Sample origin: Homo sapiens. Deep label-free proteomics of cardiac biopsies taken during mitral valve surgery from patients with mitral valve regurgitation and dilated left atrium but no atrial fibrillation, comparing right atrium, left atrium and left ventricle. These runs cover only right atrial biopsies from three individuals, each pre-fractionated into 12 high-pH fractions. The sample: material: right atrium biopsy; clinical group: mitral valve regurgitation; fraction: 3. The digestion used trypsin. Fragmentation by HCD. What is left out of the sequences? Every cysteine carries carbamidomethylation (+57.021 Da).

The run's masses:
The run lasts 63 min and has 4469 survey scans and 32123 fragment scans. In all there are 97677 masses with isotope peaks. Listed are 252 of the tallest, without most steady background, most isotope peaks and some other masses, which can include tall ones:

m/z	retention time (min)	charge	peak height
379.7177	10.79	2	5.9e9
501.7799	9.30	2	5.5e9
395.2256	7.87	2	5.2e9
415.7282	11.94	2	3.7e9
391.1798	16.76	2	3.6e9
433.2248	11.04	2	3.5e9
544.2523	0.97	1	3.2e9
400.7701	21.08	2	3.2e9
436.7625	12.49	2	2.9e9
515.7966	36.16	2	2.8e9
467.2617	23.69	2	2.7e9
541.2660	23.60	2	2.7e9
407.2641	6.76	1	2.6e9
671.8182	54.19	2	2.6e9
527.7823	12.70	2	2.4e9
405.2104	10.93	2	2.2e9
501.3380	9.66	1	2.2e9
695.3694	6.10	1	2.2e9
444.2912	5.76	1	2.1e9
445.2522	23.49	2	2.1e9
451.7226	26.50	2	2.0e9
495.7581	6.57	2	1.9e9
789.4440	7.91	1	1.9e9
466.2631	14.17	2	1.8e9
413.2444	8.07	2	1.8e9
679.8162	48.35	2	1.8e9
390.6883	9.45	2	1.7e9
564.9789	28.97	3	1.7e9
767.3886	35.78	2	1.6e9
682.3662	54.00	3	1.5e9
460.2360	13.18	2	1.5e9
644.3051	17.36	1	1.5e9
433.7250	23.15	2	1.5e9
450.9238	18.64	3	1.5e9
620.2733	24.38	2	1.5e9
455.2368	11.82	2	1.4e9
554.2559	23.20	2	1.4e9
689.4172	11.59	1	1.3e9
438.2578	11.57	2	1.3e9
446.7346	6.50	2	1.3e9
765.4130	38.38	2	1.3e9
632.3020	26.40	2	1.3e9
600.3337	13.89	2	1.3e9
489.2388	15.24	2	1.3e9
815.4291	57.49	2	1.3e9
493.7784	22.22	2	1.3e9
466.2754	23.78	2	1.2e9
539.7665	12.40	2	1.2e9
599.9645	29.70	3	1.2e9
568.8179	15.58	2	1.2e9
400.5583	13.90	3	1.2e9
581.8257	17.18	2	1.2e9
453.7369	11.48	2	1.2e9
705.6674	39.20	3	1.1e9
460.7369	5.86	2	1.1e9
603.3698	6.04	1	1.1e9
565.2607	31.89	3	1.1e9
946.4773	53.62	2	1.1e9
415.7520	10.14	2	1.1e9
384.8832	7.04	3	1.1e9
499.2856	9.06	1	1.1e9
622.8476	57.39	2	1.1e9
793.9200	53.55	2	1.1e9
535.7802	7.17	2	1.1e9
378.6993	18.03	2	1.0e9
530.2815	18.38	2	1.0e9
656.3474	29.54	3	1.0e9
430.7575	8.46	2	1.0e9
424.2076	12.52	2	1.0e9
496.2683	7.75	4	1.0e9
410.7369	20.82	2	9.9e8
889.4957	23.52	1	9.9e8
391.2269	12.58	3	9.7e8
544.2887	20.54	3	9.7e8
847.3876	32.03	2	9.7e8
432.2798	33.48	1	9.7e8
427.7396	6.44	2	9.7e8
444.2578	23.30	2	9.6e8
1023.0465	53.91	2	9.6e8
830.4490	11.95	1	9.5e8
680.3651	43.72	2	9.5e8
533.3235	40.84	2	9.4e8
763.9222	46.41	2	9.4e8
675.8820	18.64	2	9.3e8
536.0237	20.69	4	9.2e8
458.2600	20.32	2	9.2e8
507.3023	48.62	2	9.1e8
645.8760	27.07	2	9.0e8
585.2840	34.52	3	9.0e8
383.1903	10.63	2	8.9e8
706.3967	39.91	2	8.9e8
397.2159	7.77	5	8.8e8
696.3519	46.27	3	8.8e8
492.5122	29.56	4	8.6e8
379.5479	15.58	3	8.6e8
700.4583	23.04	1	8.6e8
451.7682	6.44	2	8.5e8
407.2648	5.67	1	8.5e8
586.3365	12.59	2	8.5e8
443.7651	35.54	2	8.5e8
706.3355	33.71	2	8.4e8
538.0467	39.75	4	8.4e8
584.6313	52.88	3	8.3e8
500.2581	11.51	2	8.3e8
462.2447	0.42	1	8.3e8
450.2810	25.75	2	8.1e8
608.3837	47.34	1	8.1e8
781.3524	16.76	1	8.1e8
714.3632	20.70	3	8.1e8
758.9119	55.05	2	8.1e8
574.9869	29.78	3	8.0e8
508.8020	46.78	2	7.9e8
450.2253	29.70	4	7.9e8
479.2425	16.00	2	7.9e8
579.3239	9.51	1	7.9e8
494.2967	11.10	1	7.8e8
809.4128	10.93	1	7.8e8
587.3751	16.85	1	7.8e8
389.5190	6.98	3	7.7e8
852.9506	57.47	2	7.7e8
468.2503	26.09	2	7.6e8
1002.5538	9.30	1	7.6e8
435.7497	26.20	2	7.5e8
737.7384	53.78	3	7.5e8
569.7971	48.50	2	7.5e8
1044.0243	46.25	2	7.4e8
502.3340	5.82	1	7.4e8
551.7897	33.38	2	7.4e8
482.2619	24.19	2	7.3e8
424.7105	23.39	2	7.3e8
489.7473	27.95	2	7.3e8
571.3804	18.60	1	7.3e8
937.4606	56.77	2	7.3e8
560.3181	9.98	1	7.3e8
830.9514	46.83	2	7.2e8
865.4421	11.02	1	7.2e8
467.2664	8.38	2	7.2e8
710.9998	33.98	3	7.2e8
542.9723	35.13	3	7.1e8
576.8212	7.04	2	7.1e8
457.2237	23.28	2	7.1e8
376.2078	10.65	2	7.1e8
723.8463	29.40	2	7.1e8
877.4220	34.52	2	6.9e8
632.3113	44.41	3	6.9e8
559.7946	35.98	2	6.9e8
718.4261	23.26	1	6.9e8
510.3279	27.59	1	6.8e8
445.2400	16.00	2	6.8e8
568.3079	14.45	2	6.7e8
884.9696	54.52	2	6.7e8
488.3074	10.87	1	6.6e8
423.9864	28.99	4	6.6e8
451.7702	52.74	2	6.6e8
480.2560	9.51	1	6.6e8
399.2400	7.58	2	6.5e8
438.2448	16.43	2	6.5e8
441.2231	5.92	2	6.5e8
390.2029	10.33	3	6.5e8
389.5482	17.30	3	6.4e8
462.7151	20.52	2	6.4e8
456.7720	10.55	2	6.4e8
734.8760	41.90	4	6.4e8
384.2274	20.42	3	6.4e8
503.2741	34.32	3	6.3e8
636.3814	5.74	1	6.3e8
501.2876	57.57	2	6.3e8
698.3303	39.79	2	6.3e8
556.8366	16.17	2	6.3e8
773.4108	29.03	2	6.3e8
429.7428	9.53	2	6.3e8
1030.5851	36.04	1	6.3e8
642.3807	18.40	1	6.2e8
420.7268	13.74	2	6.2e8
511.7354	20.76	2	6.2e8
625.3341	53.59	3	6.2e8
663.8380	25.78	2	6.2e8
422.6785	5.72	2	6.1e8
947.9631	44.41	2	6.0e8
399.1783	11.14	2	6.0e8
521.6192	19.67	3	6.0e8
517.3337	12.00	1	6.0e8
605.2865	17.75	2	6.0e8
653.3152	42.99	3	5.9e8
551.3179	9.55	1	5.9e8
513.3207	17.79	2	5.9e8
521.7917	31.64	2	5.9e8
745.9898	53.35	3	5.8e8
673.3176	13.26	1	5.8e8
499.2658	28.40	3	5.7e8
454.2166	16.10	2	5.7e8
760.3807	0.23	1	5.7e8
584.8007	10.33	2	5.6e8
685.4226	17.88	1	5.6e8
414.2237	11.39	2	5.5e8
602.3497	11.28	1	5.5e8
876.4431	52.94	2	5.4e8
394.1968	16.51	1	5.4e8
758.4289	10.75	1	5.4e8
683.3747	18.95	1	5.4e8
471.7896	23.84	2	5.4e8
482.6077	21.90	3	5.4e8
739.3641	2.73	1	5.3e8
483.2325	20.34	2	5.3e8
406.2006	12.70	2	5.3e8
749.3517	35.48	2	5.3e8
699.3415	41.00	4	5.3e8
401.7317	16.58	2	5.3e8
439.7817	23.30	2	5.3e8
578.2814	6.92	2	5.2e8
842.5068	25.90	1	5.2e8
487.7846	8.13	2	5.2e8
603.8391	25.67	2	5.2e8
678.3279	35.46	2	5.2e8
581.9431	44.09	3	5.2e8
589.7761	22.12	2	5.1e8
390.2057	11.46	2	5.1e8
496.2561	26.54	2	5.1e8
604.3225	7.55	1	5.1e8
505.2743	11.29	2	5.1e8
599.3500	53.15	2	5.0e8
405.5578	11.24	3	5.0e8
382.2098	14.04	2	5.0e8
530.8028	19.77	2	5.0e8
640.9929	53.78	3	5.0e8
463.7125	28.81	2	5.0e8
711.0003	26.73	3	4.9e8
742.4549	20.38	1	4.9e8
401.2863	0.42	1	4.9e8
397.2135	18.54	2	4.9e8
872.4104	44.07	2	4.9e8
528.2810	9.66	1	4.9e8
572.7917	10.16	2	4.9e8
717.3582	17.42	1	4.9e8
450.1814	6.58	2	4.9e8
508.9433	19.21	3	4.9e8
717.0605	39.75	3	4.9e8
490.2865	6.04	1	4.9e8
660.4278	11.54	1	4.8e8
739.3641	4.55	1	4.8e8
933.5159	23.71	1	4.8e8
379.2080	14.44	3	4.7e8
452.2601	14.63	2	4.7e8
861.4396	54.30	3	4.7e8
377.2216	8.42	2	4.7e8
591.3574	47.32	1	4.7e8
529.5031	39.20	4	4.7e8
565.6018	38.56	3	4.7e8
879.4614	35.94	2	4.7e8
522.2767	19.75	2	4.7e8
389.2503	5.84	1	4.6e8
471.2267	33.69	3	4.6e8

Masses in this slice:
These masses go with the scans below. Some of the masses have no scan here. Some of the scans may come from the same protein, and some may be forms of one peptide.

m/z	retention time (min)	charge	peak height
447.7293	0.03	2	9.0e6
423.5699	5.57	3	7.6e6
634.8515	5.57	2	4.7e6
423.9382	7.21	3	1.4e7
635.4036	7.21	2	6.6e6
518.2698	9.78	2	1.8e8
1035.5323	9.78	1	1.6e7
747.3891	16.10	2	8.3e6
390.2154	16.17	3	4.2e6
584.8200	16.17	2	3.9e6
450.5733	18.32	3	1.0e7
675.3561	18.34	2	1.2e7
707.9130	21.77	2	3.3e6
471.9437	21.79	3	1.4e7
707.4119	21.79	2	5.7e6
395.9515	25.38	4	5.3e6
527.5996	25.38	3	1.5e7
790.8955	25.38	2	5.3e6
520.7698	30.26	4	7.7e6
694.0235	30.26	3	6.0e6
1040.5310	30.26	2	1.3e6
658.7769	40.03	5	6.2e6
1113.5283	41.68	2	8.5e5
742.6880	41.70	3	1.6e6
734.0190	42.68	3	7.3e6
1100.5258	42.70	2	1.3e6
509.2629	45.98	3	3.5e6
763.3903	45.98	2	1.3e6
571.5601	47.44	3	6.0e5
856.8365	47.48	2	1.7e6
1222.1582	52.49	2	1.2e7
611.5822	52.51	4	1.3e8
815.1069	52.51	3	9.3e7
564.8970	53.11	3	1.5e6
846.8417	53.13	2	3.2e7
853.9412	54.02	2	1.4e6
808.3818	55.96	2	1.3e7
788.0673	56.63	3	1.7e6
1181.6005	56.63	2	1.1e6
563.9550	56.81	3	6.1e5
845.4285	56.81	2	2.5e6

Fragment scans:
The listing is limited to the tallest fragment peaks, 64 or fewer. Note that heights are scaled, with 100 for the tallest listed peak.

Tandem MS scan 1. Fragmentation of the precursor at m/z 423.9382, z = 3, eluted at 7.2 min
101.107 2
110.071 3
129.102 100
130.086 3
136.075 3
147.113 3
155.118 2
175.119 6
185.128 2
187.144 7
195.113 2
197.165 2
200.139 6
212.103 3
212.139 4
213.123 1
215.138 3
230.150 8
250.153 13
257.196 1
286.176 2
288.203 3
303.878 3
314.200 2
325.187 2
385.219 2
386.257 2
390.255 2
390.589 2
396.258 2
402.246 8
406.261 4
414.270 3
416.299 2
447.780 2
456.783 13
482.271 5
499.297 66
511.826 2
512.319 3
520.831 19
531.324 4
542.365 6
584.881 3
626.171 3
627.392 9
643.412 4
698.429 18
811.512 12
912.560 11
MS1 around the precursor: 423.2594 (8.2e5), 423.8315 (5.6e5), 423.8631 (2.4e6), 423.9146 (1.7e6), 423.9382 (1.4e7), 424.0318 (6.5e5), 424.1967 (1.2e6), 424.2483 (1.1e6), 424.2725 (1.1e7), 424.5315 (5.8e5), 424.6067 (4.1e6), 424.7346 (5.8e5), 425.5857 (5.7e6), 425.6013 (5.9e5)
Assigned peaks: 175.119 y1 +R, 288.203 y2 +I, 402.246 y3 +N, 499.297 y4 +P, 250.153 y4++, 627.392 y5 +K, 314.200 y5++, 698.429 y6 +A, 811.512 y7 +L, 406.261 y7++, 912.560 y8 +T, 456.783 y8++, 520.831 y9++ +K, 584.881 y10++ +K, 390.255 y10+++, 230.150 b2 +TK, 643.412 b6, 386.257 b7++ +K, 385.219 y3-NH3, 482.271 y4-NH3, 447.780 y8-H2O++, 511.826 y9-H2O++, 512.319 y9-NH3++, 212.139 b2-H2O, 213.123 b2-NH3, 185.128 internal-LA, 187.144 internal-TL-CO, 200.139 internal-AK, 212.103 internal-PN, 215.138 internal-TL, 257.196 internal-KK, 286.176 internal-TLA, 325.187 internal-PNI, 414.270 internal-KTLA, 101.107 Imm-K, 390.589 y10+++ isotope
Candidate peptides:
1) TKKTLAKPNIR (confidence 0.99)

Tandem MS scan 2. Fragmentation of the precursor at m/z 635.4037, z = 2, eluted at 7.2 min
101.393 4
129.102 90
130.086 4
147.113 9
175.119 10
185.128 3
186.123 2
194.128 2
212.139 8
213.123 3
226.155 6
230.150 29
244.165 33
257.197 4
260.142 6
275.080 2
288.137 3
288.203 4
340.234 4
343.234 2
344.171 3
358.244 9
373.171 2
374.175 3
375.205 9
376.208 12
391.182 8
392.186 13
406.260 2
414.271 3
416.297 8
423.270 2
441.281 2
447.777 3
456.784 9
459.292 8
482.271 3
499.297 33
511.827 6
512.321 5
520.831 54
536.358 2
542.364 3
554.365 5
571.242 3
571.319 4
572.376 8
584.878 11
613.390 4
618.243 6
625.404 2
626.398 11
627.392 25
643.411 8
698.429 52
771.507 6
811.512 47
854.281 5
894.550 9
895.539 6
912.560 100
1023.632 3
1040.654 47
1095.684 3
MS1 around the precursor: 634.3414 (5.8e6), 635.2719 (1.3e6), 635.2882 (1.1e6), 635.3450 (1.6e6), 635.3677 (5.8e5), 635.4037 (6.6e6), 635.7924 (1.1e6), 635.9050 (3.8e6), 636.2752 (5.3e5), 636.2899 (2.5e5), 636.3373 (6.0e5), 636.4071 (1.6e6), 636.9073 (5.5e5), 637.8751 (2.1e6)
Same neutral mass as scan 1, in a different charge state and at about the same time. The peaks in common include that scan's y5, y6, y7, y7++, y8, y8++, y9++ and y10++.
Assigned peaks: 175.119 y1 +R, 288.203 y2 +I, 499.297 y4 +PN, 627.392 y5 +K, 698.429 y6 +A, 811.512 y7 +L, 406.260 y7++, 912.560 y8 +T, 456.784 y8++, 1040.654 y9 +K, 520.831 y9++, 584.878 y10++ +K, 230.150 b2 +TK, 358.244 b3 +K, 459.292 b4 +T, 572.376 b5 +L, 643.411 b6 +A, 771.507 b7 +K, 1095.684 b10 +PNI, 482.271 y4-NH3, 894.550 y8-H2O, 895.539 y8-NH3, 447.777 y8-H2O++, 1023.632 y9-NH3, 511.827 y9-H2O++, 512.321 y9-NH3++, 212.139 b2-H2O, 213.123 b2-NH3, 340.234 b3-H2O, 441.281 b4-H2O, 554.365 b5-H2O, 625.404 b6-H2O, 626.398 precursor-H2O++, 185.128 internal-LA, 226.155 internal-KP, 257.197 internal-KK, 343.234 internal-KTL, 414.271 internal-KTLA
Candidate peptides:
1) TKKTLAKPNIR (confidence 0.99)

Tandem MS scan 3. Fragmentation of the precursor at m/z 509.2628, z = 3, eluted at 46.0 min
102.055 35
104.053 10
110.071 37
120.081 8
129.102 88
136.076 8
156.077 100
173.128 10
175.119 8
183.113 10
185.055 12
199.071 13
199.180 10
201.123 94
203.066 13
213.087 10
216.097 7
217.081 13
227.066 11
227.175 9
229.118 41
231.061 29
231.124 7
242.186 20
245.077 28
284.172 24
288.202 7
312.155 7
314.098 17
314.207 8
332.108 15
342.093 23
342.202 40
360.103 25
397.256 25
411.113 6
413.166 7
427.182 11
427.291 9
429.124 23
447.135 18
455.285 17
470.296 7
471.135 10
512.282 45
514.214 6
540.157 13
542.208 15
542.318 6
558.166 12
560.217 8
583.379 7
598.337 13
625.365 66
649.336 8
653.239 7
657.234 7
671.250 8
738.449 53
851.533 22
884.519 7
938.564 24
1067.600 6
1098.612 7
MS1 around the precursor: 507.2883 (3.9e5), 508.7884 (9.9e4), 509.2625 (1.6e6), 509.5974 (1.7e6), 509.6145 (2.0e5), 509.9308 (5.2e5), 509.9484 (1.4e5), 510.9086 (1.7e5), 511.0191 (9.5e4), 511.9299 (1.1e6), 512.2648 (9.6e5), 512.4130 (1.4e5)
Assigned peaks: 156.077 y1 +H, 284.172 y2 +K, 397.256 y3 +L, 512.282 y4 +D, 625.365 y5 +L, 738.449 y6 +L, 851.533 y7 +L, 938.564 y8 +S, 1067.600 y9 +E, 649.336 y11++ +DD, 229.118 b2 +VE, 657.234 b6-H2O, 201.123 a2, 199.071 internal-ES-H2O, 199.180 internal-LL-CO, 203.066 internal-DD-CO, 217.081 internal-ES, 227.066 internal-ED-H2O, 227.175 internal-LL, 231.061 internal-DD, 242.186 internal-LK, 245.077 internal-ED, 314.098 internal-DES-H2O, 314.207 internal-SLL, 332.108 internal-DES, 342.093 internal-EDD-H2O, 342.202 internal-LLD, 360.103 internal-EDD, 427.291 internal-SLLL, 447.135 internal-DDES, 455.285 internal-LLLD, 470.296 internal-LDLK, 102.055 Imm-E, 110.071 Imm-H
Candidate peptides:
1) VEDDESLLLDLKH (confidence 0.99)

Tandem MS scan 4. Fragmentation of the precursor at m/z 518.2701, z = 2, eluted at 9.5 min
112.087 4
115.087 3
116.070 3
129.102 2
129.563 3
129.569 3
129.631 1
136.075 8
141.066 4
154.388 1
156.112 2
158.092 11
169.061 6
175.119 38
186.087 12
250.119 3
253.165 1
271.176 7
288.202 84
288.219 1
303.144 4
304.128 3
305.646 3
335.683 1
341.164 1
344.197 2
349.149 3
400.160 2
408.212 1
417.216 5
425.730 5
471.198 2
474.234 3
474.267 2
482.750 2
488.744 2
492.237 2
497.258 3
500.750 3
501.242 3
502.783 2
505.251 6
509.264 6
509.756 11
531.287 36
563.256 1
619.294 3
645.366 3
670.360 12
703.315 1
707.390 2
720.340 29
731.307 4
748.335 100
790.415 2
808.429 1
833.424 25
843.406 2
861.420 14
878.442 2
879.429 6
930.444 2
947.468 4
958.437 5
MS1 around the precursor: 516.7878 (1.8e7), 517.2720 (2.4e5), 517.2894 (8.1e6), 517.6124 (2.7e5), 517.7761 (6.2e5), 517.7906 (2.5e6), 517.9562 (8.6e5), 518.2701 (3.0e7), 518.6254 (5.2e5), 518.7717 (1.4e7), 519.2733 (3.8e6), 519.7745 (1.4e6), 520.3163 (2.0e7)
Assigned peaks: 175.119 y1 +R, 288.202 y2 +I, 474.267 y4 +GE, 531.287 y5 +G, 344.197 y6++ +R, 425.730 y7++ +Y, 482.750 y8++ +N, 186.087 b2 +AN, 349.149 b3 +Y, 505.251 b4 +R, 619.294 b6 +GG, 748.335 b7 +E, 861.420 b8 +I, 271.176 y2-NH3, 670.360 y6-NH3, 335.683 y6-NH3++, 833.424 y7-NH3, 417.216 y7-NH3++, 947.468 y8-NH3, 474.234 y8-NH3++, 169.061 b2-NH3, 731.307 b7-NH3, 843.406 b8-H2O, 158.092 a2, 720.340 a7, 509.264 precursor-H2O++, 509.756 precursor-NH3++, 112.087 Imm-R-NH3, 136.075 Imm-Y
Candidate peptides:
1) ANYRGGEIR (confidence 0.99)

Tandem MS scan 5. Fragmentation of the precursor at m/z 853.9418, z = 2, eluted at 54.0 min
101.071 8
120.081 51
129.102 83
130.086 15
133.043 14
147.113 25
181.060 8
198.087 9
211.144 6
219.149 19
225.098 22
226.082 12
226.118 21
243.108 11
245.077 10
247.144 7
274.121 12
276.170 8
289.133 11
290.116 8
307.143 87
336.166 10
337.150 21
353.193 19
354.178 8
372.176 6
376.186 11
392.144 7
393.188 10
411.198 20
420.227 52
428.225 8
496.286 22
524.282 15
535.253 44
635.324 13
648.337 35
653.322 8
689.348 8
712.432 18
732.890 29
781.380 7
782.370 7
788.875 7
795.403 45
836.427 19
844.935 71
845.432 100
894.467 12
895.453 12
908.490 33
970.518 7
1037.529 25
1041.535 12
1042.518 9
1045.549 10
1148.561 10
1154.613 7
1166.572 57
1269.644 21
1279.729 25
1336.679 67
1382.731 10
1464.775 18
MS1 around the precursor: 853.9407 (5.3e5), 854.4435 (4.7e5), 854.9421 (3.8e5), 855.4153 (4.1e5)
Assigned peaks: 147.113 y1 +K, 307.143 y2 +C, 420.227 y3 +L, 535.253 y4 +D, 648.337 y5 +L, 795.403 y6 +F, 908.490 y7 +L, 1037.529 y8 +E, 1166.572 y9 +E, 1336.679 y11 +GI, 1464.775 y12 +K, 732.890 y12++, 243.108 b2 +QN, 428.225 b4 +KG, 129.102 y1-H2O, 130.086 y1-NH3, 289.133 y2-H2O, 290.116 y2-NH3, 1148.561 y9-H2O, 225.098 b2-H2O, 226.082 b2-NH3, 353.193 b3-H2O, 354.178 b3-NH3, 411.198 b4-NH3, 524.282 b5-NH3, 653.322 b6-NH3, 781.380 b7-H2O, 782.370 b7-NH3, 894.467 b8-H2O, 895.453 b8-NH3, 1041.535 b9-H2O, 1042.518 b9-NH3, 1154.613 b10-H2O, 1269.644 b11-H2O, 635.324 b11-H2O++, 1382.731 b12-H2O, 101.071 a1, 844.935 precursor-H2O++, 845.432 precursor-NH3++, 274.121 internal-LC, 372.176 internal-IEE, 376.186 internal-FLD, 120.081 Imm-F, 133.043 Imm-C(cam)
Candidate peptides:
1) QNKGIEELFLDLCK (confidence 0.99)

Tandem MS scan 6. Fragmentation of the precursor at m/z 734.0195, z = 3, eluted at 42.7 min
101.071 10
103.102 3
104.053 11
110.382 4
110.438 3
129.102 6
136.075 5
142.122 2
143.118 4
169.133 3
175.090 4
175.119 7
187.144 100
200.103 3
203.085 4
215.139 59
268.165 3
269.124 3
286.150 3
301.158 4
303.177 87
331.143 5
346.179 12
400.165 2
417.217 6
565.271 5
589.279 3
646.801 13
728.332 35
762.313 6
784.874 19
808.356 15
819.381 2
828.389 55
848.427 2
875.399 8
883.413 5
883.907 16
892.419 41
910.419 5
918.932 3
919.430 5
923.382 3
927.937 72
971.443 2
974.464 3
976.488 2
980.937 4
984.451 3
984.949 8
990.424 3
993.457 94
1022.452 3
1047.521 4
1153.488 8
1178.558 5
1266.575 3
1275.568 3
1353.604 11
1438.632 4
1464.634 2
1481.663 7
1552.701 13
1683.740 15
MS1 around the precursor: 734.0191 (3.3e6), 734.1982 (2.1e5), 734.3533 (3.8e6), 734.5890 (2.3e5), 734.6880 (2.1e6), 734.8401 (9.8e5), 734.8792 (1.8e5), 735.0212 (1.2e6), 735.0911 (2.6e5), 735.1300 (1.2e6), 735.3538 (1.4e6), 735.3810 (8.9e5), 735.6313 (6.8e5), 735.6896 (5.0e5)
Assigned peaks: 175.119 y1 +R, 303.177 y2 +Q, 565.271 y4 +FD, 808.356 y6 +NE, 923.382 y7 +D, 1022.452 y8 +V, 1178.558 y9 +R, 646.801 y11++ +GG, 728.332 y12++ +Y, 784.874 y13++ +I, 828.389 y14++ +S, 892.419 y15++ +Q, 927.937 y16++ +A, 993.457 y17++ +M, 215.139 b2 +TL, 346.179 b3 +M, 417.217 b4 +A, 286.150 y2-NH3, 1275.568 y11-NH3, 1438.632 y12-NH3, 819.381 y14-H2O++, 883.907 y15-NH3++, 918.932 y16-H2O++, 919.430 y16-NH3++, 984.451 y17-H2O++, 984.949 y17-NH3++, 883.413 b16-NH3++, 187.144 a2, 175.090 internal-MA-CO, 200.103 internal-AQ, 203.085 internal-MA, 331.143 internal-MAQ, 101.071 Imm-Q, 104.053 Imm-M, 136.075 Imm-Y
Candidate peptides:
1) TLMAQSIYGGRVDNEFDQR (confidence 0.99)

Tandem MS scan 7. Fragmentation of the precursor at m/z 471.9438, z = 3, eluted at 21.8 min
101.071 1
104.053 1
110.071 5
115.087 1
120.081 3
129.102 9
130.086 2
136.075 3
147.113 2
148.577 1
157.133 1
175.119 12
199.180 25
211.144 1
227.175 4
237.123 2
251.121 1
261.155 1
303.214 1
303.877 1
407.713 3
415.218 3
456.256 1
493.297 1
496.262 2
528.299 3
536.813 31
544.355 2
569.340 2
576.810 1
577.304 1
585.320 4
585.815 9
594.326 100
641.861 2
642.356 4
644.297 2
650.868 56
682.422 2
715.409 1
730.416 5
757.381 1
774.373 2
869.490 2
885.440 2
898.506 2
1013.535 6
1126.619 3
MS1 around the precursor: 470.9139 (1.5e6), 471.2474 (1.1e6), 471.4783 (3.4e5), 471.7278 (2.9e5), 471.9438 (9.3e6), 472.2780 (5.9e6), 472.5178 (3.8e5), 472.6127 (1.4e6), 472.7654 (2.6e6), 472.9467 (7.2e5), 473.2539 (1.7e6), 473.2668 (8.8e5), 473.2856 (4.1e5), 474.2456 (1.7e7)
Assigned peaks: 175.119 y1 +R, 303.214 y2 +K, 544.355 y4 +LQ, 730.416 y6 +GE, 493.297 y8++ +VR, 536.813 y9++ +S, 594.326 y10++ +D, 650.868 y11++ +I, 227.175 b2 +II, 528.299 b5 +DSV, 869.490 y7-NH3, 585.320 y10-H2O++, 585.815 y10-NH3++, 641.861 y11-H2O++, 642.356 y11-NH3++, 199.180 a2, 415.218 internal-IDSV, 456.256 internal-RGEL, 101.071 Imm-Q
Candidate peptides:
1) IIDSVRGELQKR (confidence 0.99)

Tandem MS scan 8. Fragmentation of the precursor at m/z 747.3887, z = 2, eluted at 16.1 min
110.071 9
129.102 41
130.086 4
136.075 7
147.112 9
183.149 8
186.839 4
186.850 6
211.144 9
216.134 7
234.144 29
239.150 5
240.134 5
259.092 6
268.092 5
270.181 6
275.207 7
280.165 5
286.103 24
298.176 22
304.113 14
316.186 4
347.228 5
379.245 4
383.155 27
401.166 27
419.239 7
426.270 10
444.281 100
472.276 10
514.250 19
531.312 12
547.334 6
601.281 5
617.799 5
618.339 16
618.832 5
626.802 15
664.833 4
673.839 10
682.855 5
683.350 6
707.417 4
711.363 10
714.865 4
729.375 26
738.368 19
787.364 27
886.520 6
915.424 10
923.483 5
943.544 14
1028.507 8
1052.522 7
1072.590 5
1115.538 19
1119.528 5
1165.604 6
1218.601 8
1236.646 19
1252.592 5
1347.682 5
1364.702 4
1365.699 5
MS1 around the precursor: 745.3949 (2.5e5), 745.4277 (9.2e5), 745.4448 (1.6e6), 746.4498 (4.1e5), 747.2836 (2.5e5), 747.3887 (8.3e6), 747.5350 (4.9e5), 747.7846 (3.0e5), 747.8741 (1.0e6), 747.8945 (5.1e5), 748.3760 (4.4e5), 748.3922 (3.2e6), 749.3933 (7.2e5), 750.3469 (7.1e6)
Assigned peaks: 787.364 y6, 915.424 y7 +Q, 1028.507 y8 +L, 1115.538 y9 +S, 1252.592 y10 +H, 626.802 y10++, 683.350 y11++ +L, 379.245 b3 +KLH, 707.417 b6 +SLQ, 617.799 y10-H2O++, 1347.682 y11-H2O, 110.071 Imm-H
Candidate peptides:
1) KLHSLQPHACFR (confidence 0.90)

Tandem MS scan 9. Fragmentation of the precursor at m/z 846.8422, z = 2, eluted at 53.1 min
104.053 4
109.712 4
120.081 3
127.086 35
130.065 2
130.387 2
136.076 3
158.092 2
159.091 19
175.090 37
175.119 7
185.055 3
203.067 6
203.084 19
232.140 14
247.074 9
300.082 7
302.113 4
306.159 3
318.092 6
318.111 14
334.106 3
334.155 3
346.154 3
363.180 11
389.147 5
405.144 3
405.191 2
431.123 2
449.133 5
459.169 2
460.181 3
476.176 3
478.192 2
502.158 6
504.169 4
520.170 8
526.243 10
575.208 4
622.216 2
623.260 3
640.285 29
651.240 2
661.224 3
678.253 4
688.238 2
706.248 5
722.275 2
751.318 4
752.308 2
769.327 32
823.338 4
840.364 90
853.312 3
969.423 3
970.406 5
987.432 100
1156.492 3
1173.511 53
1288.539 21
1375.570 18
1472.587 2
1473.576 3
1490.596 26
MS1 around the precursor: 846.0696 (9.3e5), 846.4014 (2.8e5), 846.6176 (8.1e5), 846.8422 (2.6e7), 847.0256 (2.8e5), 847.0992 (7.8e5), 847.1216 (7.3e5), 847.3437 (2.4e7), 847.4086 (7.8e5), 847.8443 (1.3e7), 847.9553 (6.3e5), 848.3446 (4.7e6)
Assigned peaks: 175.119 y1 +R, 232.140 y2 +G, 363.180 y3 +M, 526.243 y4 +Y, 640.285 y5 +N, 769.327 y6 +E, 840.364 y7 +A, 987.432 y8 +F, 1173.511 y9 +W, 1288.539 y10 +D, 1375.570 y11 +S, 1490.596 y12 +D, 203.084 b2 +AM, 318.111 b3 +D, 405.144 b4 +S, 520.170 b5 +D, 706.248 b6 +W, 853.312 b7 +F, 158.092 y1-NH3, 346.154 y3-NH3, 623.260 y5-NH3, 751.318 y6-H2O, 752.308 y6-NH3, 823.338 y7-NH3, 969.423 y8-H2O, 970.406 y8-NH3, 1156.492 y9-NH3, 1472.587 y12-H2O, 1473.576 y12-NH3, 502.158 b5-H2O, 688.238 b6-H2O, 175.090 a2, 678.253 a6, 185.055 internal-DS-H2O, 203.067 internal-DS, 247.074 internal-MD, 300.082 internal-DSD-H2O, 302.113 internal-DW, 306.159 internal-WF-CO, 318.092 internal-DSD, 334.106 internal-MDS, 334.155 internal-WF, 389.147 internal-SDW, 405.191 internal-WFA, 449.133 internal-MDSD, 478.192 internal-AENY, 504.169 internal-DSDW, 104.053 Imm-M, 120.081 Imm-F, 136.076 Imm-Y, 159.091 Imm-W
Candidate peptides:
1) AMDSDWFAENYMGR (confidence 0.99)

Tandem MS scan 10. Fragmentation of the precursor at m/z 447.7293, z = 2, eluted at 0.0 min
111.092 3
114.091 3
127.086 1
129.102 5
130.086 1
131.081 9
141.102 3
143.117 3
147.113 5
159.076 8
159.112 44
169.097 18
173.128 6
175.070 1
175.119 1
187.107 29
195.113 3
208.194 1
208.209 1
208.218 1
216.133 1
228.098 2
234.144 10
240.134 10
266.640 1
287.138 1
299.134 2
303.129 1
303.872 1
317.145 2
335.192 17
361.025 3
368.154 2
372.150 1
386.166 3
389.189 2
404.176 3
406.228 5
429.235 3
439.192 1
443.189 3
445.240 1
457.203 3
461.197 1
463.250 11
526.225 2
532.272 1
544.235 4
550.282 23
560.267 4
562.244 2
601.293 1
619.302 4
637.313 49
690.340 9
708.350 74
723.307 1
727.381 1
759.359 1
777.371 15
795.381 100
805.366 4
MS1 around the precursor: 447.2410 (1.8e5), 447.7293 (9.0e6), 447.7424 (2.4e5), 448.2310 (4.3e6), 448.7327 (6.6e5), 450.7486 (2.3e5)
Assigned peaks: 147.113 y1 +K, 234.144 y2 +S, 335.192 y3 +T, 406.228 y4 +A, 463.250 y5 +G, 550.282 y6 +S, 637.313 y7 +S, 708.350 y8 +A, 795.381 y9 +S, 187.107 b2 +VS, 560.267 b7, 129.102 y1-H2O, 130.086 y1-NH3, 216.133 y2-H2O, 445.240 y5-H2O, 532.272 y6-H2O, 266.640 y6-H2O++, 619.302 y7-H2O, 690.340 y8-H2O, 777.371 y9-H2O, 389.189 y9-H2O++, 169.097 b2-H2O, 240.134 b3-H2O, 159.112 a2, 131.081 internal-SA-CO, 159.076 internal-SA, 175.070 internal-SS, 303.129 internal-ASSG, 317.145 internal-SGAT
Candidate peptides:
1) VSASSGATSK (confidence 0.99)

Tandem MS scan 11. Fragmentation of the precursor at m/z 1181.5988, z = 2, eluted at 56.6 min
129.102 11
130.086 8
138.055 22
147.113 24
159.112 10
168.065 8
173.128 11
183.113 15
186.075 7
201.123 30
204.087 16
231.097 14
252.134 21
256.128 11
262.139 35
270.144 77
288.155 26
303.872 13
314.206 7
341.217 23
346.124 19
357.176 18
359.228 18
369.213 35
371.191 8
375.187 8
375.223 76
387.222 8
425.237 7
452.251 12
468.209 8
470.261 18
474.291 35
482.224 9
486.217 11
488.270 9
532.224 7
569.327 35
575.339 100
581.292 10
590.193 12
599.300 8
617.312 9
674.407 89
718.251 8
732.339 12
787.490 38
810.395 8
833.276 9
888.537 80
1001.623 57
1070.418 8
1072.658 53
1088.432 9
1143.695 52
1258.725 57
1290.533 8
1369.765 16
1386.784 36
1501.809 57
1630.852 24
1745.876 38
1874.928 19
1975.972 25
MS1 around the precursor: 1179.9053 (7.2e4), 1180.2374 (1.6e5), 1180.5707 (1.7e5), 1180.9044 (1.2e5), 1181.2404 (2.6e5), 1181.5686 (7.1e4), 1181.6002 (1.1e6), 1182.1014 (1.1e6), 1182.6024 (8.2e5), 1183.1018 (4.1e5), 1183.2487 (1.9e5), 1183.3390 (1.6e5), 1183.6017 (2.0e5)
Assigned peaks: 147.113 y1 +K, 262.139 y2 +D, 375.223 y3 +L, 474.291 y4 +V, 575.339 y5 +T, 674.407 y6 +V, 787.490 y7 +I, 888.537 y8 +T, 1001.623 y9 +L, 1072.658 y10 +A, 1143.695 y11 +A, 1258.725 y12 +D, 1386.784 y13 +Q, 1501.809 y14 +D, 1630.852 y15 +E, 1745.876 y16 +D, 1874.928 y17 +E, 1975.972 y18 +T, 201.123 b2 +LS, 288.155 b3 +S, 387.222 b4 +V, 488.270 b5 +T, 617.312 b6 +E, 732.339 b7 +D, 1290.533 b12, 129.102 y1-H2O, 130.086 y1-NH3, 1369.765 y13-NH3, 183.113 b2-H2O, 270.144 b3-H2O, 369.213 b4-H2O, 470.261 b5-H2O, 599.300 b6-H2O, 173.128 a2, 359.228 a4, 231.097 internal-TE, 314.206 internal-TIV, 346.124 internal-TED, 371.191 internal-DAAL, 375.187 internal-SSVT
Candidate peptides:
1) LSSVTEDEDQDAALTIVTVLDK (confidence 0.99)

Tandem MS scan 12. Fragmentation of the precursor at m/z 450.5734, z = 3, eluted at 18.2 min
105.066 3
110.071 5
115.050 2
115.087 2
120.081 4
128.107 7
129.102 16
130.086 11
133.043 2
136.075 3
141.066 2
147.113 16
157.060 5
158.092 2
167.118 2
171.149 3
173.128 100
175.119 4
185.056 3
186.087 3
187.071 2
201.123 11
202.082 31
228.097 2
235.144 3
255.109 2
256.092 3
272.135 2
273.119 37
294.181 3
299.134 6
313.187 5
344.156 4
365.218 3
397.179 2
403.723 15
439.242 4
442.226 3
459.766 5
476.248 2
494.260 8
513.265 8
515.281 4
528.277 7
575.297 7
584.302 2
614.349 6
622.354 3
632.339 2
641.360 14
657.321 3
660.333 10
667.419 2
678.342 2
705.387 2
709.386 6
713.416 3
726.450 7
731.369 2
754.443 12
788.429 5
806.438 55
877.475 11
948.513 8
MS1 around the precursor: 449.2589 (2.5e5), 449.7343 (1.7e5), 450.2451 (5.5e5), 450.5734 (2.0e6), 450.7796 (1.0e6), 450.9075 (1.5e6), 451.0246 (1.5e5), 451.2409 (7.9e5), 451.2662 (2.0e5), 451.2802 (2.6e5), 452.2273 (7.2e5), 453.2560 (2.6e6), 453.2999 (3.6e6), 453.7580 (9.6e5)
Assigned peaks: 147.113 y1 +K, 294.181 y2 +F, 365.218 y3 +A, 494.260 y4 +E, 622.354 y5 +K, 709.386 y6 +S, 806.438 y7 +P, 403.723 y7++, 877.475 y8 +A, 439.242 y8++, 948.513 y9 +A, 575.297 y11++ +SN, 201.123 b2 +SI, 129.102 y1-H2O, 130.086 y1-NH3, 476.248 y4-H2O, 788.429 y7-H2O, 173.128 a2, 158.092 internal-NA-CO, 186.087 internal-NA, 202.082 internal-SN, 255.109 internal-SNA-H2O, 273.119 internal-SNA, 313.187 internal-PSK, 344.156 internal-SNAA, 442.226 internal-PSKE, 513.265 internal-PSKEA, 660.333 internal-PSKEAF, 120.081 Imm-F
Candidate peptides:
1) SISNAAPSKEAFK (confidence 0.99)

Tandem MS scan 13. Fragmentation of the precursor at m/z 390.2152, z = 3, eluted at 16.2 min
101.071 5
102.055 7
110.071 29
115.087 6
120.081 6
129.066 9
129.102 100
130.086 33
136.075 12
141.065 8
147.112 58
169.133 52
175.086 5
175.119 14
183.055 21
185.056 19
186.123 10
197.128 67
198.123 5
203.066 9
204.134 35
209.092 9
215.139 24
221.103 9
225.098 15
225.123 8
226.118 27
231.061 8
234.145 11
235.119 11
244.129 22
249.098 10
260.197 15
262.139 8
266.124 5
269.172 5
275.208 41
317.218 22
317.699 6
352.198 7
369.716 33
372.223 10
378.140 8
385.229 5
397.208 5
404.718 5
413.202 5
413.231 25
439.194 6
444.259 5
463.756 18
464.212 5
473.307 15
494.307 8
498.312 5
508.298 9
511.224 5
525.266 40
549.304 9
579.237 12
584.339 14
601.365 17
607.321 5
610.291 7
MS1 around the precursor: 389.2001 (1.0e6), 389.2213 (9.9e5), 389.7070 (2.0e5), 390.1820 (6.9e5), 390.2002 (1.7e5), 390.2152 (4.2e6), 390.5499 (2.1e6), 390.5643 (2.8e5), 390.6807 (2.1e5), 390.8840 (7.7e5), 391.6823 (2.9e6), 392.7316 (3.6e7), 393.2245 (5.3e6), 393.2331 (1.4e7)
Assigned peaks: 147.112 y1 +K, 204.134 y2 +G, 317.218 y3 +L, 473.307 y5 +GV, 601.365 y6 +Q, 369.716 y7++ +H, 413.231 y8++ +S, 463.756 y9++ +T, 129.102 y1-H2O, 130.086 y1-NH3, 186.123 y2-H2O, 584.339 y6-NH3, 404.718 y8-NH3++, 225.123 b2-H2O, 413.202 b4-H2O, 102.055 a1, 215.139 a2, 101.071 Imm-Q, 110.071 Imm-H
Candidate peptides:
1) ELTSHQGVLGK (confidence 0.99)

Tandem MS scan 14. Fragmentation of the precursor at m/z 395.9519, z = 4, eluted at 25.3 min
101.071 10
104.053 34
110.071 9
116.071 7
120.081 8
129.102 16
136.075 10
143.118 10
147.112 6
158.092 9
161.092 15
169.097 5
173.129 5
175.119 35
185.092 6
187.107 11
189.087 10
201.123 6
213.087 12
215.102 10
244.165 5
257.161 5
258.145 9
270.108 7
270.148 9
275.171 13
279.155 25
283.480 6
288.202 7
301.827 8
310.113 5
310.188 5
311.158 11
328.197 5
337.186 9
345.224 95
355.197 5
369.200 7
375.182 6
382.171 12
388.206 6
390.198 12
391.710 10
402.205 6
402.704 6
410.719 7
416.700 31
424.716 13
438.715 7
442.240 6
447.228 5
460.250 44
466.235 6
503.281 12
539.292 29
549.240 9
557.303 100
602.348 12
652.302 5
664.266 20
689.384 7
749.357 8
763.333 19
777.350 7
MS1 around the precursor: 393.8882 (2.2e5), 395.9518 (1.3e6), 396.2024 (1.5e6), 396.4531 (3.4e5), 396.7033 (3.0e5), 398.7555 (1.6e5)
Assigned peaks: 175.119 y1 +R, 288.202 y2 +I, 345.224 y3 +G, 460.250 y4 +D, 557.303 y5 +P, 279.155 y5++, 215.102 b2 +VD, 652.302 b6, 447.228 b8++ +IQ, 158.092 y1-NH3, 328.197 y3-NH3, 442.240 y4-H2O, 539.292 y5-H2O, 270.148 y5-H2O++, 438.715 b8-NH3++, 187.107 a2, 185.092 internal-PD-CO, 213.087 internal-PD, 270.108 internal-PDG, 310.113 internal-DGH, 101.071 Imm-Q, 104.053 Imm-M, 110.071 Imm-H
Candidate peptides:
1) VDGHKDIQMPDGIR (confidence 0.99)

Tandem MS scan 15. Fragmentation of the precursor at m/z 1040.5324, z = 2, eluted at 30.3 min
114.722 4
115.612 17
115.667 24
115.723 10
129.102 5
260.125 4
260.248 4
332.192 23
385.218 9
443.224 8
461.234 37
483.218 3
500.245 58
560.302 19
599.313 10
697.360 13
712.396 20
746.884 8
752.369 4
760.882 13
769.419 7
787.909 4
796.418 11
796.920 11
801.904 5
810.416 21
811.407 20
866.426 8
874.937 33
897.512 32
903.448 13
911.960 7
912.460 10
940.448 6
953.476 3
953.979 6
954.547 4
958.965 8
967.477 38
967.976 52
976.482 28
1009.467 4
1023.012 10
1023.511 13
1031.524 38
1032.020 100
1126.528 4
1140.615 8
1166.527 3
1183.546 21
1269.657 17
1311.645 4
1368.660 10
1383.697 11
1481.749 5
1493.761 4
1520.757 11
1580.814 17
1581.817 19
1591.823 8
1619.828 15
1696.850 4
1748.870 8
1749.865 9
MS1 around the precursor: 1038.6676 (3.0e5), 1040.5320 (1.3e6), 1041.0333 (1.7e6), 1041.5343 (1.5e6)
Assigned peaks: 332.192 y3 +GQK, 461.234 y4 +E, 560.302 y5 +V, 697.360 y6 +H, 811.407 y7 +N, 940.448 y8 +E, 1126.528 y9 +W, 1183.546 y10 +G, 1311.645 y11 +K, 1368.660 y12 +G, 1481.749 y13 +L, 1580.814 y14 +V, 385.218 b3 +RVE, 500.245 b4 +D, 599.313 b5 +V, 712.396 b6 +L, 769.419 b7 +G, 897.512 b8 +K, 1140.615 b10 +GW, 1269.657 b11 +E, 1383.697 b12 +N, 1520.757 b13 +H, 760.882 b13++, 1619.828 b14 +V, 810.416 b14++, 1748.870 b15 +E, 874.937 b15++, 903.448 b16++ +G, 967.477 b17++ +Q, 129.102 y1-H2O, 443.224 y4-H2O, 1166.527 y10-NH3, 953.476 y17-H2O++, 483.218 b4-NH3, 752.369 b13-NH3++, 801.904 b14-NH3++, 866.426 b15-NH3++, 958.965 b17-NH3++, 1591.823 a14, 1031.524 precursor-H2O++, 1032.020 precursor-NH3++, 953.979 y17-H2O++ isotope, 967.976 b17++ isotope, 1581.817 y14 isotope, 1749.865 b15 isotope
Candidate peptides:
1) RVEDVLGKGWENHVEGQK (confidence 0.99)

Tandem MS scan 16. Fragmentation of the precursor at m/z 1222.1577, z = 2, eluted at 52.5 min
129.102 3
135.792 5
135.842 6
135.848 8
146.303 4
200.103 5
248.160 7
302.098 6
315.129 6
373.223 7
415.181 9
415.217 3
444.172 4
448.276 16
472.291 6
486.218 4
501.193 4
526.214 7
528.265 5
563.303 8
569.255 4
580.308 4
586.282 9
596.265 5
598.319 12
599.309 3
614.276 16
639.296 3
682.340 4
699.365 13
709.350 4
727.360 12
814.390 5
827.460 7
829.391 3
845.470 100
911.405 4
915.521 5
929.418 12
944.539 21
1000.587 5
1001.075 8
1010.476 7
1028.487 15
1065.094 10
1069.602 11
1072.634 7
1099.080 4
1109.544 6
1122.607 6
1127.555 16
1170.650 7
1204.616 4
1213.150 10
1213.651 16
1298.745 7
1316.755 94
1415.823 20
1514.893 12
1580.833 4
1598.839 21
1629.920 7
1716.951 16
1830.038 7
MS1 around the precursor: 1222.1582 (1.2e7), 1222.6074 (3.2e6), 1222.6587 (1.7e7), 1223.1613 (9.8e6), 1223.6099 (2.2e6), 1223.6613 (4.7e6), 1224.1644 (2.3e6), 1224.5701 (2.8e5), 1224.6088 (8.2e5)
Assigned peaks: 248.160 y2 +TK, 448.276 y4 +TV, 563.303 y5 +D, 845.470 y8 +PGK, 944.539 y9 +V, 1072.634 y10 +K, 1316.755 y12 +PF, 1415.823 y13 +V, 1514.893 y14 +V, 1629.920 y15 +D, 1716.951 y16 +S, 1830.038 y17 +L, 915.521 y17++, 1065.094 y20++ +EGL, 1122.607 y21++ +D, 200.103 b2 +AQ, 315.129 b3 +D, 444.172 b4 +E, 501.193 b5 +G, 614.276 b6 +L, 727.360 b7 +L, 814.390 b8 +S, 929.418 b9 +D, 1028.487 b10 +V, 1127.555 b11 +V, 1598.839 b15, 129.102 y1-H2O, 827.460 y8-H2O, 1298.745 y12-H2O, 596.265 b6-H2O, 709.350 b7-H2O, 911.405 b9-H2O, 1010.476 b10-H2O, 1109.544 b11-H2O, 1580.833 b15-H2O, 586.282 a6, 699.365 a7, 1213.150 precursor-H2O++, 1213.651 precursor-NH3++, 302.098 internal-DEG, 373.223 internal-PFK, 415.181 internal-DEGL, 415.217 internal-LSDV, 472.291 internal-VPFK, 598.319 internal-PGKDTV
Candidate peptides:
1) AQDEGLLSDVVPFKVPGKDTVTK (confidence 0.99)

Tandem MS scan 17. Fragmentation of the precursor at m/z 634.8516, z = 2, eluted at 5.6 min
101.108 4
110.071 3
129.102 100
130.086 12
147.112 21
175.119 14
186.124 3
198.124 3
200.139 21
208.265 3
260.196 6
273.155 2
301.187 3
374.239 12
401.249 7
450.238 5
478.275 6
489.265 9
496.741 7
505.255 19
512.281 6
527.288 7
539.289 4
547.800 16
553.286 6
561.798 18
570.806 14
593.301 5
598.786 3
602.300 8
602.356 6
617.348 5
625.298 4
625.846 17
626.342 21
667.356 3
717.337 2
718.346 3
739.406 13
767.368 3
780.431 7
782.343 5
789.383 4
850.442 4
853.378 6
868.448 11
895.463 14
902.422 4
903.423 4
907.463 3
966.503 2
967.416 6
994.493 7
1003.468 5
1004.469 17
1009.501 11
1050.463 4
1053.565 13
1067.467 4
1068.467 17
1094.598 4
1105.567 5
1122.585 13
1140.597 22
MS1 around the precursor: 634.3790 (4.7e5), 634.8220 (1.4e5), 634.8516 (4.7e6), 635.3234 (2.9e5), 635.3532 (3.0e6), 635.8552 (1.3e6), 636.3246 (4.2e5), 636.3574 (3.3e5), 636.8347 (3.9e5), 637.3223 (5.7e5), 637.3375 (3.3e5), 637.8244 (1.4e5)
Assigned peaks: 147.112 y1 +K, 260.196 y2 +I, 374.239 y3 +N, 489.265 y4 +D, 739.406 y6 +HI, 868.448 y7 +E, 1053.565 y9 +GK, 527.288 y9++, 1140.597 y10 +S, 570.806 y10++, 273.155 b3 +KSG, 401.249 b4 +K, 667.356 b6 +EH, 780.431 b7 +I, 895.463 b8 +D, 1009.501 b9 +N, 505.255 b9++, 1122.585 b10 +I, 561.798 b10++, 129.102 y1-H2O, 130.086 y1-NH3, 850.442 y7-H2O, 198.124 b2-H2O, 512.281 b5-H2O, 496.741 b9-NH3++, 1105.567 b10-NH3, 553.286 b10-NH3++, 101.108 a1, 1094.598 a10, 625.846 precursor-H2O++, 626.342 precursor-NH3++, 186.124 internal-GK, 110.071 Imm-H
Candidate peptides:
1) KSGKEHIDNIK (confidence 0.99)

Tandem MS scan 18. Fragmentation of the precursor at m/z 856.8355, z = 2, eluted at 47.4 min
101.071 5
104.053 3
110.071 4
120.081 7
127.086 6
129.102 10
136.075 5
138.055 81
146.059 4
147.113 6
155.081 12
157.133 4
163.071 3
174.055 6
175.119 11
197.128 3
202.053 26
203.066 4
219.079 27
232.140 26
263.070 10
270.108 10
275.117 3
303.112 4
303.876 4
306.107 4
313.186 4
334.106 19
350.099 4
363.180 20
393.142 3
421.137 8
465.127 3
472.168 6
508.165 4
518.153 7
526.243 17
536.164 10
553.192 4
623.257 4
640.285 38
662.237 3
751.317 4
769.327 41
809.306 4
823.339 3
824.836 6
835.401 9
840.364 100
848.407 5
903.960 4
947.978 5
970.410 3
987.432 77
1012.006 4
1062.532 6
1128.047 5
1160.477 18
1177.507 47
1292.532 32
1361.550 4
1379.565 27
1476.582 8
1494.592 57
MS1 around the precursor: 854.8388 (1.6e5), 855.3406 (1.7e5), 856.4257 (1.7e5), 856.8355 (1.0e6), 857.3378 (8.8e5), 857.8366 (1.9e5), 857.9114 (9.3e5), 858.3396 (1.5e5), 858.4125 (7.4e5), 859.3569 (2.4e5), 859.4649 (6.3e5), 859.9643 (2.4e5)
Against scan 9, this peptide measures about 19.99 Da heavier. Recurring here: scan 9's y1, y2, y3, y4, y5, y6, y7 and y8.
Assigned peaks: 175.119 y1 +R, 232.140 y2 +G, 363.180 y3 +M, 526.243 y4 +Y, 640.285 y5 +N, 769.327 y6 +E, 840.364 y7 +A, 987.432 y8 +F, 1177.507 y9 +W(+3.99), 1292.532 y10 +D, 1379.565 y11 +S, 1494.592 y12 +D, 219.079 b2 +AM(+15.99), 334.106 b3 +D, 421.137 b4 +S, 536.164 b5 +D, 623.257 y5-NH3, 751.317 y6-H2O, 823.339 y7-NH3, 970.410 y8-NH3, 1160.477 y9-NH3, 1361.550 y11-H2O, 1476.582 y12-H2O, 155.081 b2-CH4SO, 270.108 b3-CH4SO, 472.168 b5-CH4SO, 518.153 b5-H2O, 662.237 b6-CH4SO, 809.306 b7-CH4SO, 306.107 a3, 393.142 a4, 824.836 precursor-CH4SO++, 203.066 internal-DS, 263.070 internal-M(+15.99)D, 350.099 internal-M(+15.99)DS, 465.127 internal-M(+15.99)DSD, 508.165 internal-DSDW(+3.99), 104.053 Imm-M, 120.081 Imm-F, 136.075 Imm-Y
Candidate peptides:
1) AM(+15.99)DSDW(+3.99)FAENYMGR (confidence 0.90)

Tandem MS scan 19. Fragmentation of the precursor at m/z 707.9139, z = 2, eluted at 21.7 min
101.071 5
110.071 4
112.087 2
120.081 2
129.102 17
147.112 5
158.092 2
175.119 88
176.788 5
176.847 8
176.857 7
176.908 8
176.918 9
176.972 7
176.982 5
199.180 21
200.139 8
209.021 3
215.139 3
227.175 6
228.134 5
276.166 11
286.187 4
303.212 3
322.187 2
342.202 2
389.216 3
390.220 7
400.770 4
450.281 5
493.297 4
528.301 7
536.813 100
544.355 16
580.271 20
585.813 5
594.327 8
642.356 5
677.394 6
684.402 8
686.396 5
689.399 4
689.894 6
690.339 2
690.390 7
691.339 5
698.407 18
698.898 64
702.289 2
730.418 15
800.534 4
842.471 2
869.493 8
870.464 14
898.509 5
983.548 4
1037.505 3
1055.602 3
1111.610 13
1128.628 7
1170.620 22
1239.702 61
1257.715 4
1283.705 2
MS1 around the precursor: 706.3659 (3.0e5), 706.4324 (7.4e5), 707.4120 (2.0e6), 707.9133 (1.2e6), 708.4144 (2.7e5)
Assigned peaks: 175.119 y1 +R, 303.212 y2 +K, 544.355 y4 +LQ, 730.418 y6 +GE, 493.297 y8++ +VR, 536.813 y9++ +S, 594.327 y10++ +D, 227.175 b2 +II, 342.202 b3 +D, 528.301 b5 +SV, 684.402 b6 +R, 870.464 b8 +GE, 983.548 b9 +L, 1111.610 b10 +Q, 1239.702 b11 +K, 158.092 y1-NH3, 286.187 y2-NH3, 869.493 y7-NH3, 1055.602 y9-NH3, 1170.620 y10-NH3, 585.813 y10-NH3++, 1283.705 y11-NH3, 642.356 y11-NH3++, 199.180 a2, 842.471 a8, 698.407 precursor-H2O++, 698.898 precursor-NH3++, 101.071 Imm-Q, 112.087 Imm-R-NH3
Candidate peptides:
1) IIDSVRGELQKR at M+1 (confidence 0.99)

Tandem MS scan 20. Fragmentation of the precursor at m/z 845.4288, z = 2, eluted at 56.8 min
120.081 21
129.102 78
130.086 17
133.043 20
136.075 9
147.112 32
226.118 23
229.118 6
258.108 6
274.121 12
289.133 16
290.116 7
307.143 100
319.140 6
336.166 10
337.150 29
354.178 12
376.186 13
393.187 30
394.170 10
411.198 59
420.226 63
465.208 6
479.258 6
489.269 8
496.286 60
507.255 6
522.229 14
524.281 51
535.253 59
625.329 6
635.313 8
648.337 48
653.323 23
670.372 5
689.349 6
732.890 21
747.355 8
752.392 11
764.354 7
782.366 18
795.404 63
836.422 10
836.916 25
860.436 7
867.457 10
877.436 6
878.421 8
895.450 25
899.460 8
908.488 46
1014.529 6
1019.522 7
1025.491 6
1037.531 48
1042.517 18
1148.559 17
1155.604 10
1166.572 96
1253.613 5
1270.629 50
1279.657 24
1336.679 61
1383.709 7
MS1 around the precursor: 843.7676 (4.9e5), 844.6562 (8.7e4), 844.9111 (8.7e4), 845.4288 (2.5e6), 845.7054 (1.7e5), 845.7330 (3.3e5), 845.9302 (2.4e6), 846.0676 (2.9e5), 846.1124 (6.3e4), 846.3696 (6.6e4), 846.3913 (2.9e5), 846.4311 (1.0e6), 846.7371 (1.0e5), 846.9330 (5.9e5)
Relative to scan 5, the neutral mass is about 17.03 Da lighter. The peaks in common include that scan's y4, y5, y6, y7, y8, y9, y11 and y12++. Shifted by that mass: scan 5's b4 to 411.198.
Assigned peaks: 147.112 y1 +K, 307.143 y2 +C, 420.226 y3 +L, 535.253 y4 +D, 648.337 y5 +L, 795.404 y6 +F, 908.488 y7 +L, 1037.531 y8 +E, 1166.572 y9 +E, 1279.657 y10 +I, 1336.679 y11 +G, 732.890 y12++ +K, 354.178 b3 +(-17.03)-QNK, 411.198 b4 +G, 524.281 b5 +I, 653.323 b6 +E, 782.366 b7 +E, 895.450 b8 +L, 1042.517 b9 +F, 1155.604 b10 +L, 1270.629 b11 +D, 1383.709 b12 +L, 129.102 y1-H2O, 130.086 y1-NH3, 289.133 y2-H2O, 290.116 y2-NH3, 1019.522 y8-H2O, 1148.559 y9-H2O, 336.166 b3-H2O, 337.150 b3-NH3, 393.187 b4-H2O, 394.170 b4-NH3, 507.255 b5-NH3, 635.313 b6-H2O, 764.354 b7-H2O, 877.436 b8-H2O, 878.421 b8-NH3, 1025.491 b9-NH3, 1253.613 b11-NH3, 496.286 a5, 625.329 a6, 867.457 a8, 1014.529 a9, 836.422 precursor-H2O++, 836.916 precursor-NH3++, 229.118 internal-LD, 274.121 internal-LC, 376.186 internal-FLD, 489.269 internal-LFLD, 120.081 Imm-F, 133.043 Imm-C(cam)
Candidate peptides:
1) (-17.03)-QNKGIEELFLDLCK (confidence 0.99)

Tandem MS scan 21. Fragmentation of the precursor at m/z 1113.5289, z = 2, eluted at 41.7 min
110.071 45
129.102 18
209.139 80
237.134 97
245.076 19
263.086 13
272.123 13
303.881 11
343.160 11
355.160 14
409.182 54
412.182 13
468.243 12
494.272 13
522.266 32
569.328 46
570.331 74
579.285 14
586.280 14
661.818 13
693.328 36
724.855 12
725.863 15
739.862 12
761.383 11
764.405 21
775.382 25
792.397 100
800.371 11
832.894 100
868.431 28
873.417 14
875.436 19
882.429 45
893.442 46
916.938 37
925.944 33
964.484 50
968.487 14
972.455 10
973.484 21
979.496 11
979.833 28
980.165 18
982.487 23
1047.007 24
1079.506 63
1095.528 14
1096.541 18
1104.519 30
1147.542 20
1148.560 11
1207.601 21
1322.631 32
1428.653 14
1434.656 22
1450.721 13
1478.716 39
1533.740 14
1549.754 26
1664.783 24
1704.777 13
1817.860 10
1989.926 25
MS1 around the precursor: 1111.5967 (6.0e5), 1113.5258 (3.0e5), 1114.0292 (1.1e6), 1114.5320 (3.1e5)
Assigned peaks: 263.086 y2 +ED, 1147.542 y11, 1434.656 y14 +TAD, 1704.777 y17 +GNV, 1817.860 y18 +L, 1989.926 y20 +GD, 237.134 b2 +HV, 409.182 b4 +GD, 522.266 b5 +L, 579.285 b6 +G, 693.328 b7 +N, 792.397 b8 +V, 893.442 b9 +T, 964.484 b10 +A, 1079.506 b11 +D, 1207.601 b12 +K, 1322.631 b13 +D, 661.818 b13++, 1478.716 b15 +GV, 739.862 b15++, 1549.754 b16 +A, 775.382 b16++, 1664.783 b17 +D, 832.894 b17++, 882.429 b18++ +V, 925.944 b19++ +S, 982.487 b20++ +I, 1047.007 b21++ +E, 245.076 y2-H2O, 875.436 b9-H2O, 873.417 b18-H2O++, 916.938 b19-H2O++, 973.484 b20-H2O++, 209.139 a2, 494.272 a5, 764.405 a8, 1450.721 a15, 1104.519 precursor-H2O++, 272.123 internal-VGD, 343.160 internal-GDLG, 110.071 Imm-H
Candidate peptides:
1) HVGDLGNVTADKDGVADVSIED (confidence 0.99)

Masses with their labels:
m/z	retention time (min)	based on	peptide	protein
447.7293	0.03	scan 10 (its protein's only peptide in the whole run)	VSASSGATSK	CAST (rests on one peptide)
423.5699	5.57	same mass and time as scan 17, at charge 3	KSGKEHIDNIK	CAVIN4
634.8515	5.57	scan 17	KSGKEHIDNIK	CAVIN4
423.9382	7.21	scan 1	TKKTLAKPNIR	HADHB
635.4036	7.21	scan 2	TKKTLAKPNIR	HADHB
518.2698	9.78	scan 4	ANYRGGEIR	UQCRC2
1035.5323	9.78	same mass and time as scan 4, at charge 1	ANYRGGEIR	UQCRC2
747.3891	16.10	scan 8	KLHSLQPHACFR	DYNC1H1
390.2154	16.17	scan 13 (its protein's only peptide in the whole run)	ELTSHQGVLGK	LRMDA (rests on one peptide)
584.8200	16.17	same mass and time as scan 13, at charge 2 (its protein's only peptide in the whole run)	ELTSHQGVLGK	LRMDA (rests on one peptide)
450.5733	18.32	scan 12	SISNAAPSKEAFK	CAVIN4
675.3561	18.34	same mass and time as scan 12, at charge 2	SISNAAPSKEAFK	CAVIN4
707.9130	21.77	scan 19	IIDSVRGELQKR at M+1	DYNC1H1
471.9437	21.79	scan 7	IIDSVRGELQKR	DYNC1H1
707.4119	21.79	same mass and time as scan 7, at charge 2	IIDSVRGELQKR	DYNC1H1
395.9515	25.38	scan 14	VDGHKDIQMPDGIR	DYNC1H1
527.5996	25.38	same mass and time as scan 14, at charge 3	VDGHKDIQMPDGIR	DYNC1H1
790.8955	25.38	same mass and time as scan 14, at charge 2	VDGHKDIQMPDGIR	DYNC1H1
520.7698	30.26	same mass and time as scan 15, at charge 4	RVEDVLGKGWENHVEGQK	DYNC1H1
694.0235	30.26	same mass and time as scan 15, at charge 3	RVEDVLGKGWENHVEGQK	DYNC1H1
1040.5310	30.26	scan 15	RVEDVLGKGWENHVEGQK	DYNC1H1
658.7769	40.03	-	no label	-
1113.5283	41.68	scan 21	HVGDLGNVTADKDGVADVSIED	SOD1
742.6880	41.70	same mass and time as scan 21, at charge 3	HVGDLGNVTADKDGVADVSIED	SOD1
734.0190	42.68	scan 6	TLMAQSIYGGRVDNEFDQR	DYNC1H1
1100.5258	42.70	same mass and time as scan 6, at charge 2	TLMAQSIYGGRVDNEFDQR	DYNC1H1
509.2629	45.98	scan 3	VEDDESLLLDLKH	CAVIN4
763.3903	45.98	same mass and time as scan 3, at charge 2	VEDDESLLLDLKH	CAVIN4
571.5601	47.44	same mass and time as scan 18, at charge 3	AM(+15.99)DSDW(+3.99)FAENYMGR	HADHB
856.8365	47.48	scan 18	AM(+15.99)DSDW(+3.99)FAENYMGR	HADHB
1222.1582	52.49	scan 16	AQDEGLLSDVVPFKVPGKDTVTK	HADHB
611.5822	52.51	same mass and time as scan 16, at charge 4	AQDEGLLSDVVPFKVPGKDTVTK	HADHB
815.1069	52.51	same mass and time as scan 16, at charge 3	AQDEGLLSDVVPFKVPGKDTVTK	HADHB
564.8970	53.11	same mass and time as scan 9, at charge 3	AMDSDWFAENYMGR	HADHB
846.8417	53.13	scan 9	AMDSDWFAENYMGR	HADHB
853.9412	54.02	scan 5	QNKGIEELFLDLCK	RAB21
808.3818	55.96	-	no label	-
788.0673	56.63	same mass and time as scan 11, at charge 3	LSSVTEDEDQDAALTIVTVLDK	CAVIN4
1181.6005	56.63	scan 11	LSSVTEDEDQDAALTIVTVLDK	CAVIN4
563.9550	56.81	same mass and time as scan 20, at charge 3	(-17.03)-QNKGIEELFLDLCK	RAB21
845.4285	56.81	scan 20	(-17.03)-QNKGIEELFLDLCK	RAB21

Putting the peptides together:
- Scans 1, 2, 9, 16 and 18: 3 peptides of Trifunctional enzyme subunit beta, mitochondrial (HADHB, P55084). These scans cover residues 42-52, 255-277 and 392-405 of its 474 residues.
- Scans 3, 11, 12 and 17: 4 peptides of Caveolae-associated protein 4 (CAVIN4, Q5BKX8). These scans cover residues 18-39, 189-199, 258-270 and 350-362 of its 364 residues.
- Scans 6, 7, 8, 14, 15 and 19: 5 peptides of Cytoplasmic dynein 1 heavy chain 1 (DYNC1H1, Q14204). These scans cover residues 664-681, 2287-2298, 4112-4123, 4245-4263 and 4288-4301 of its 4646 residues.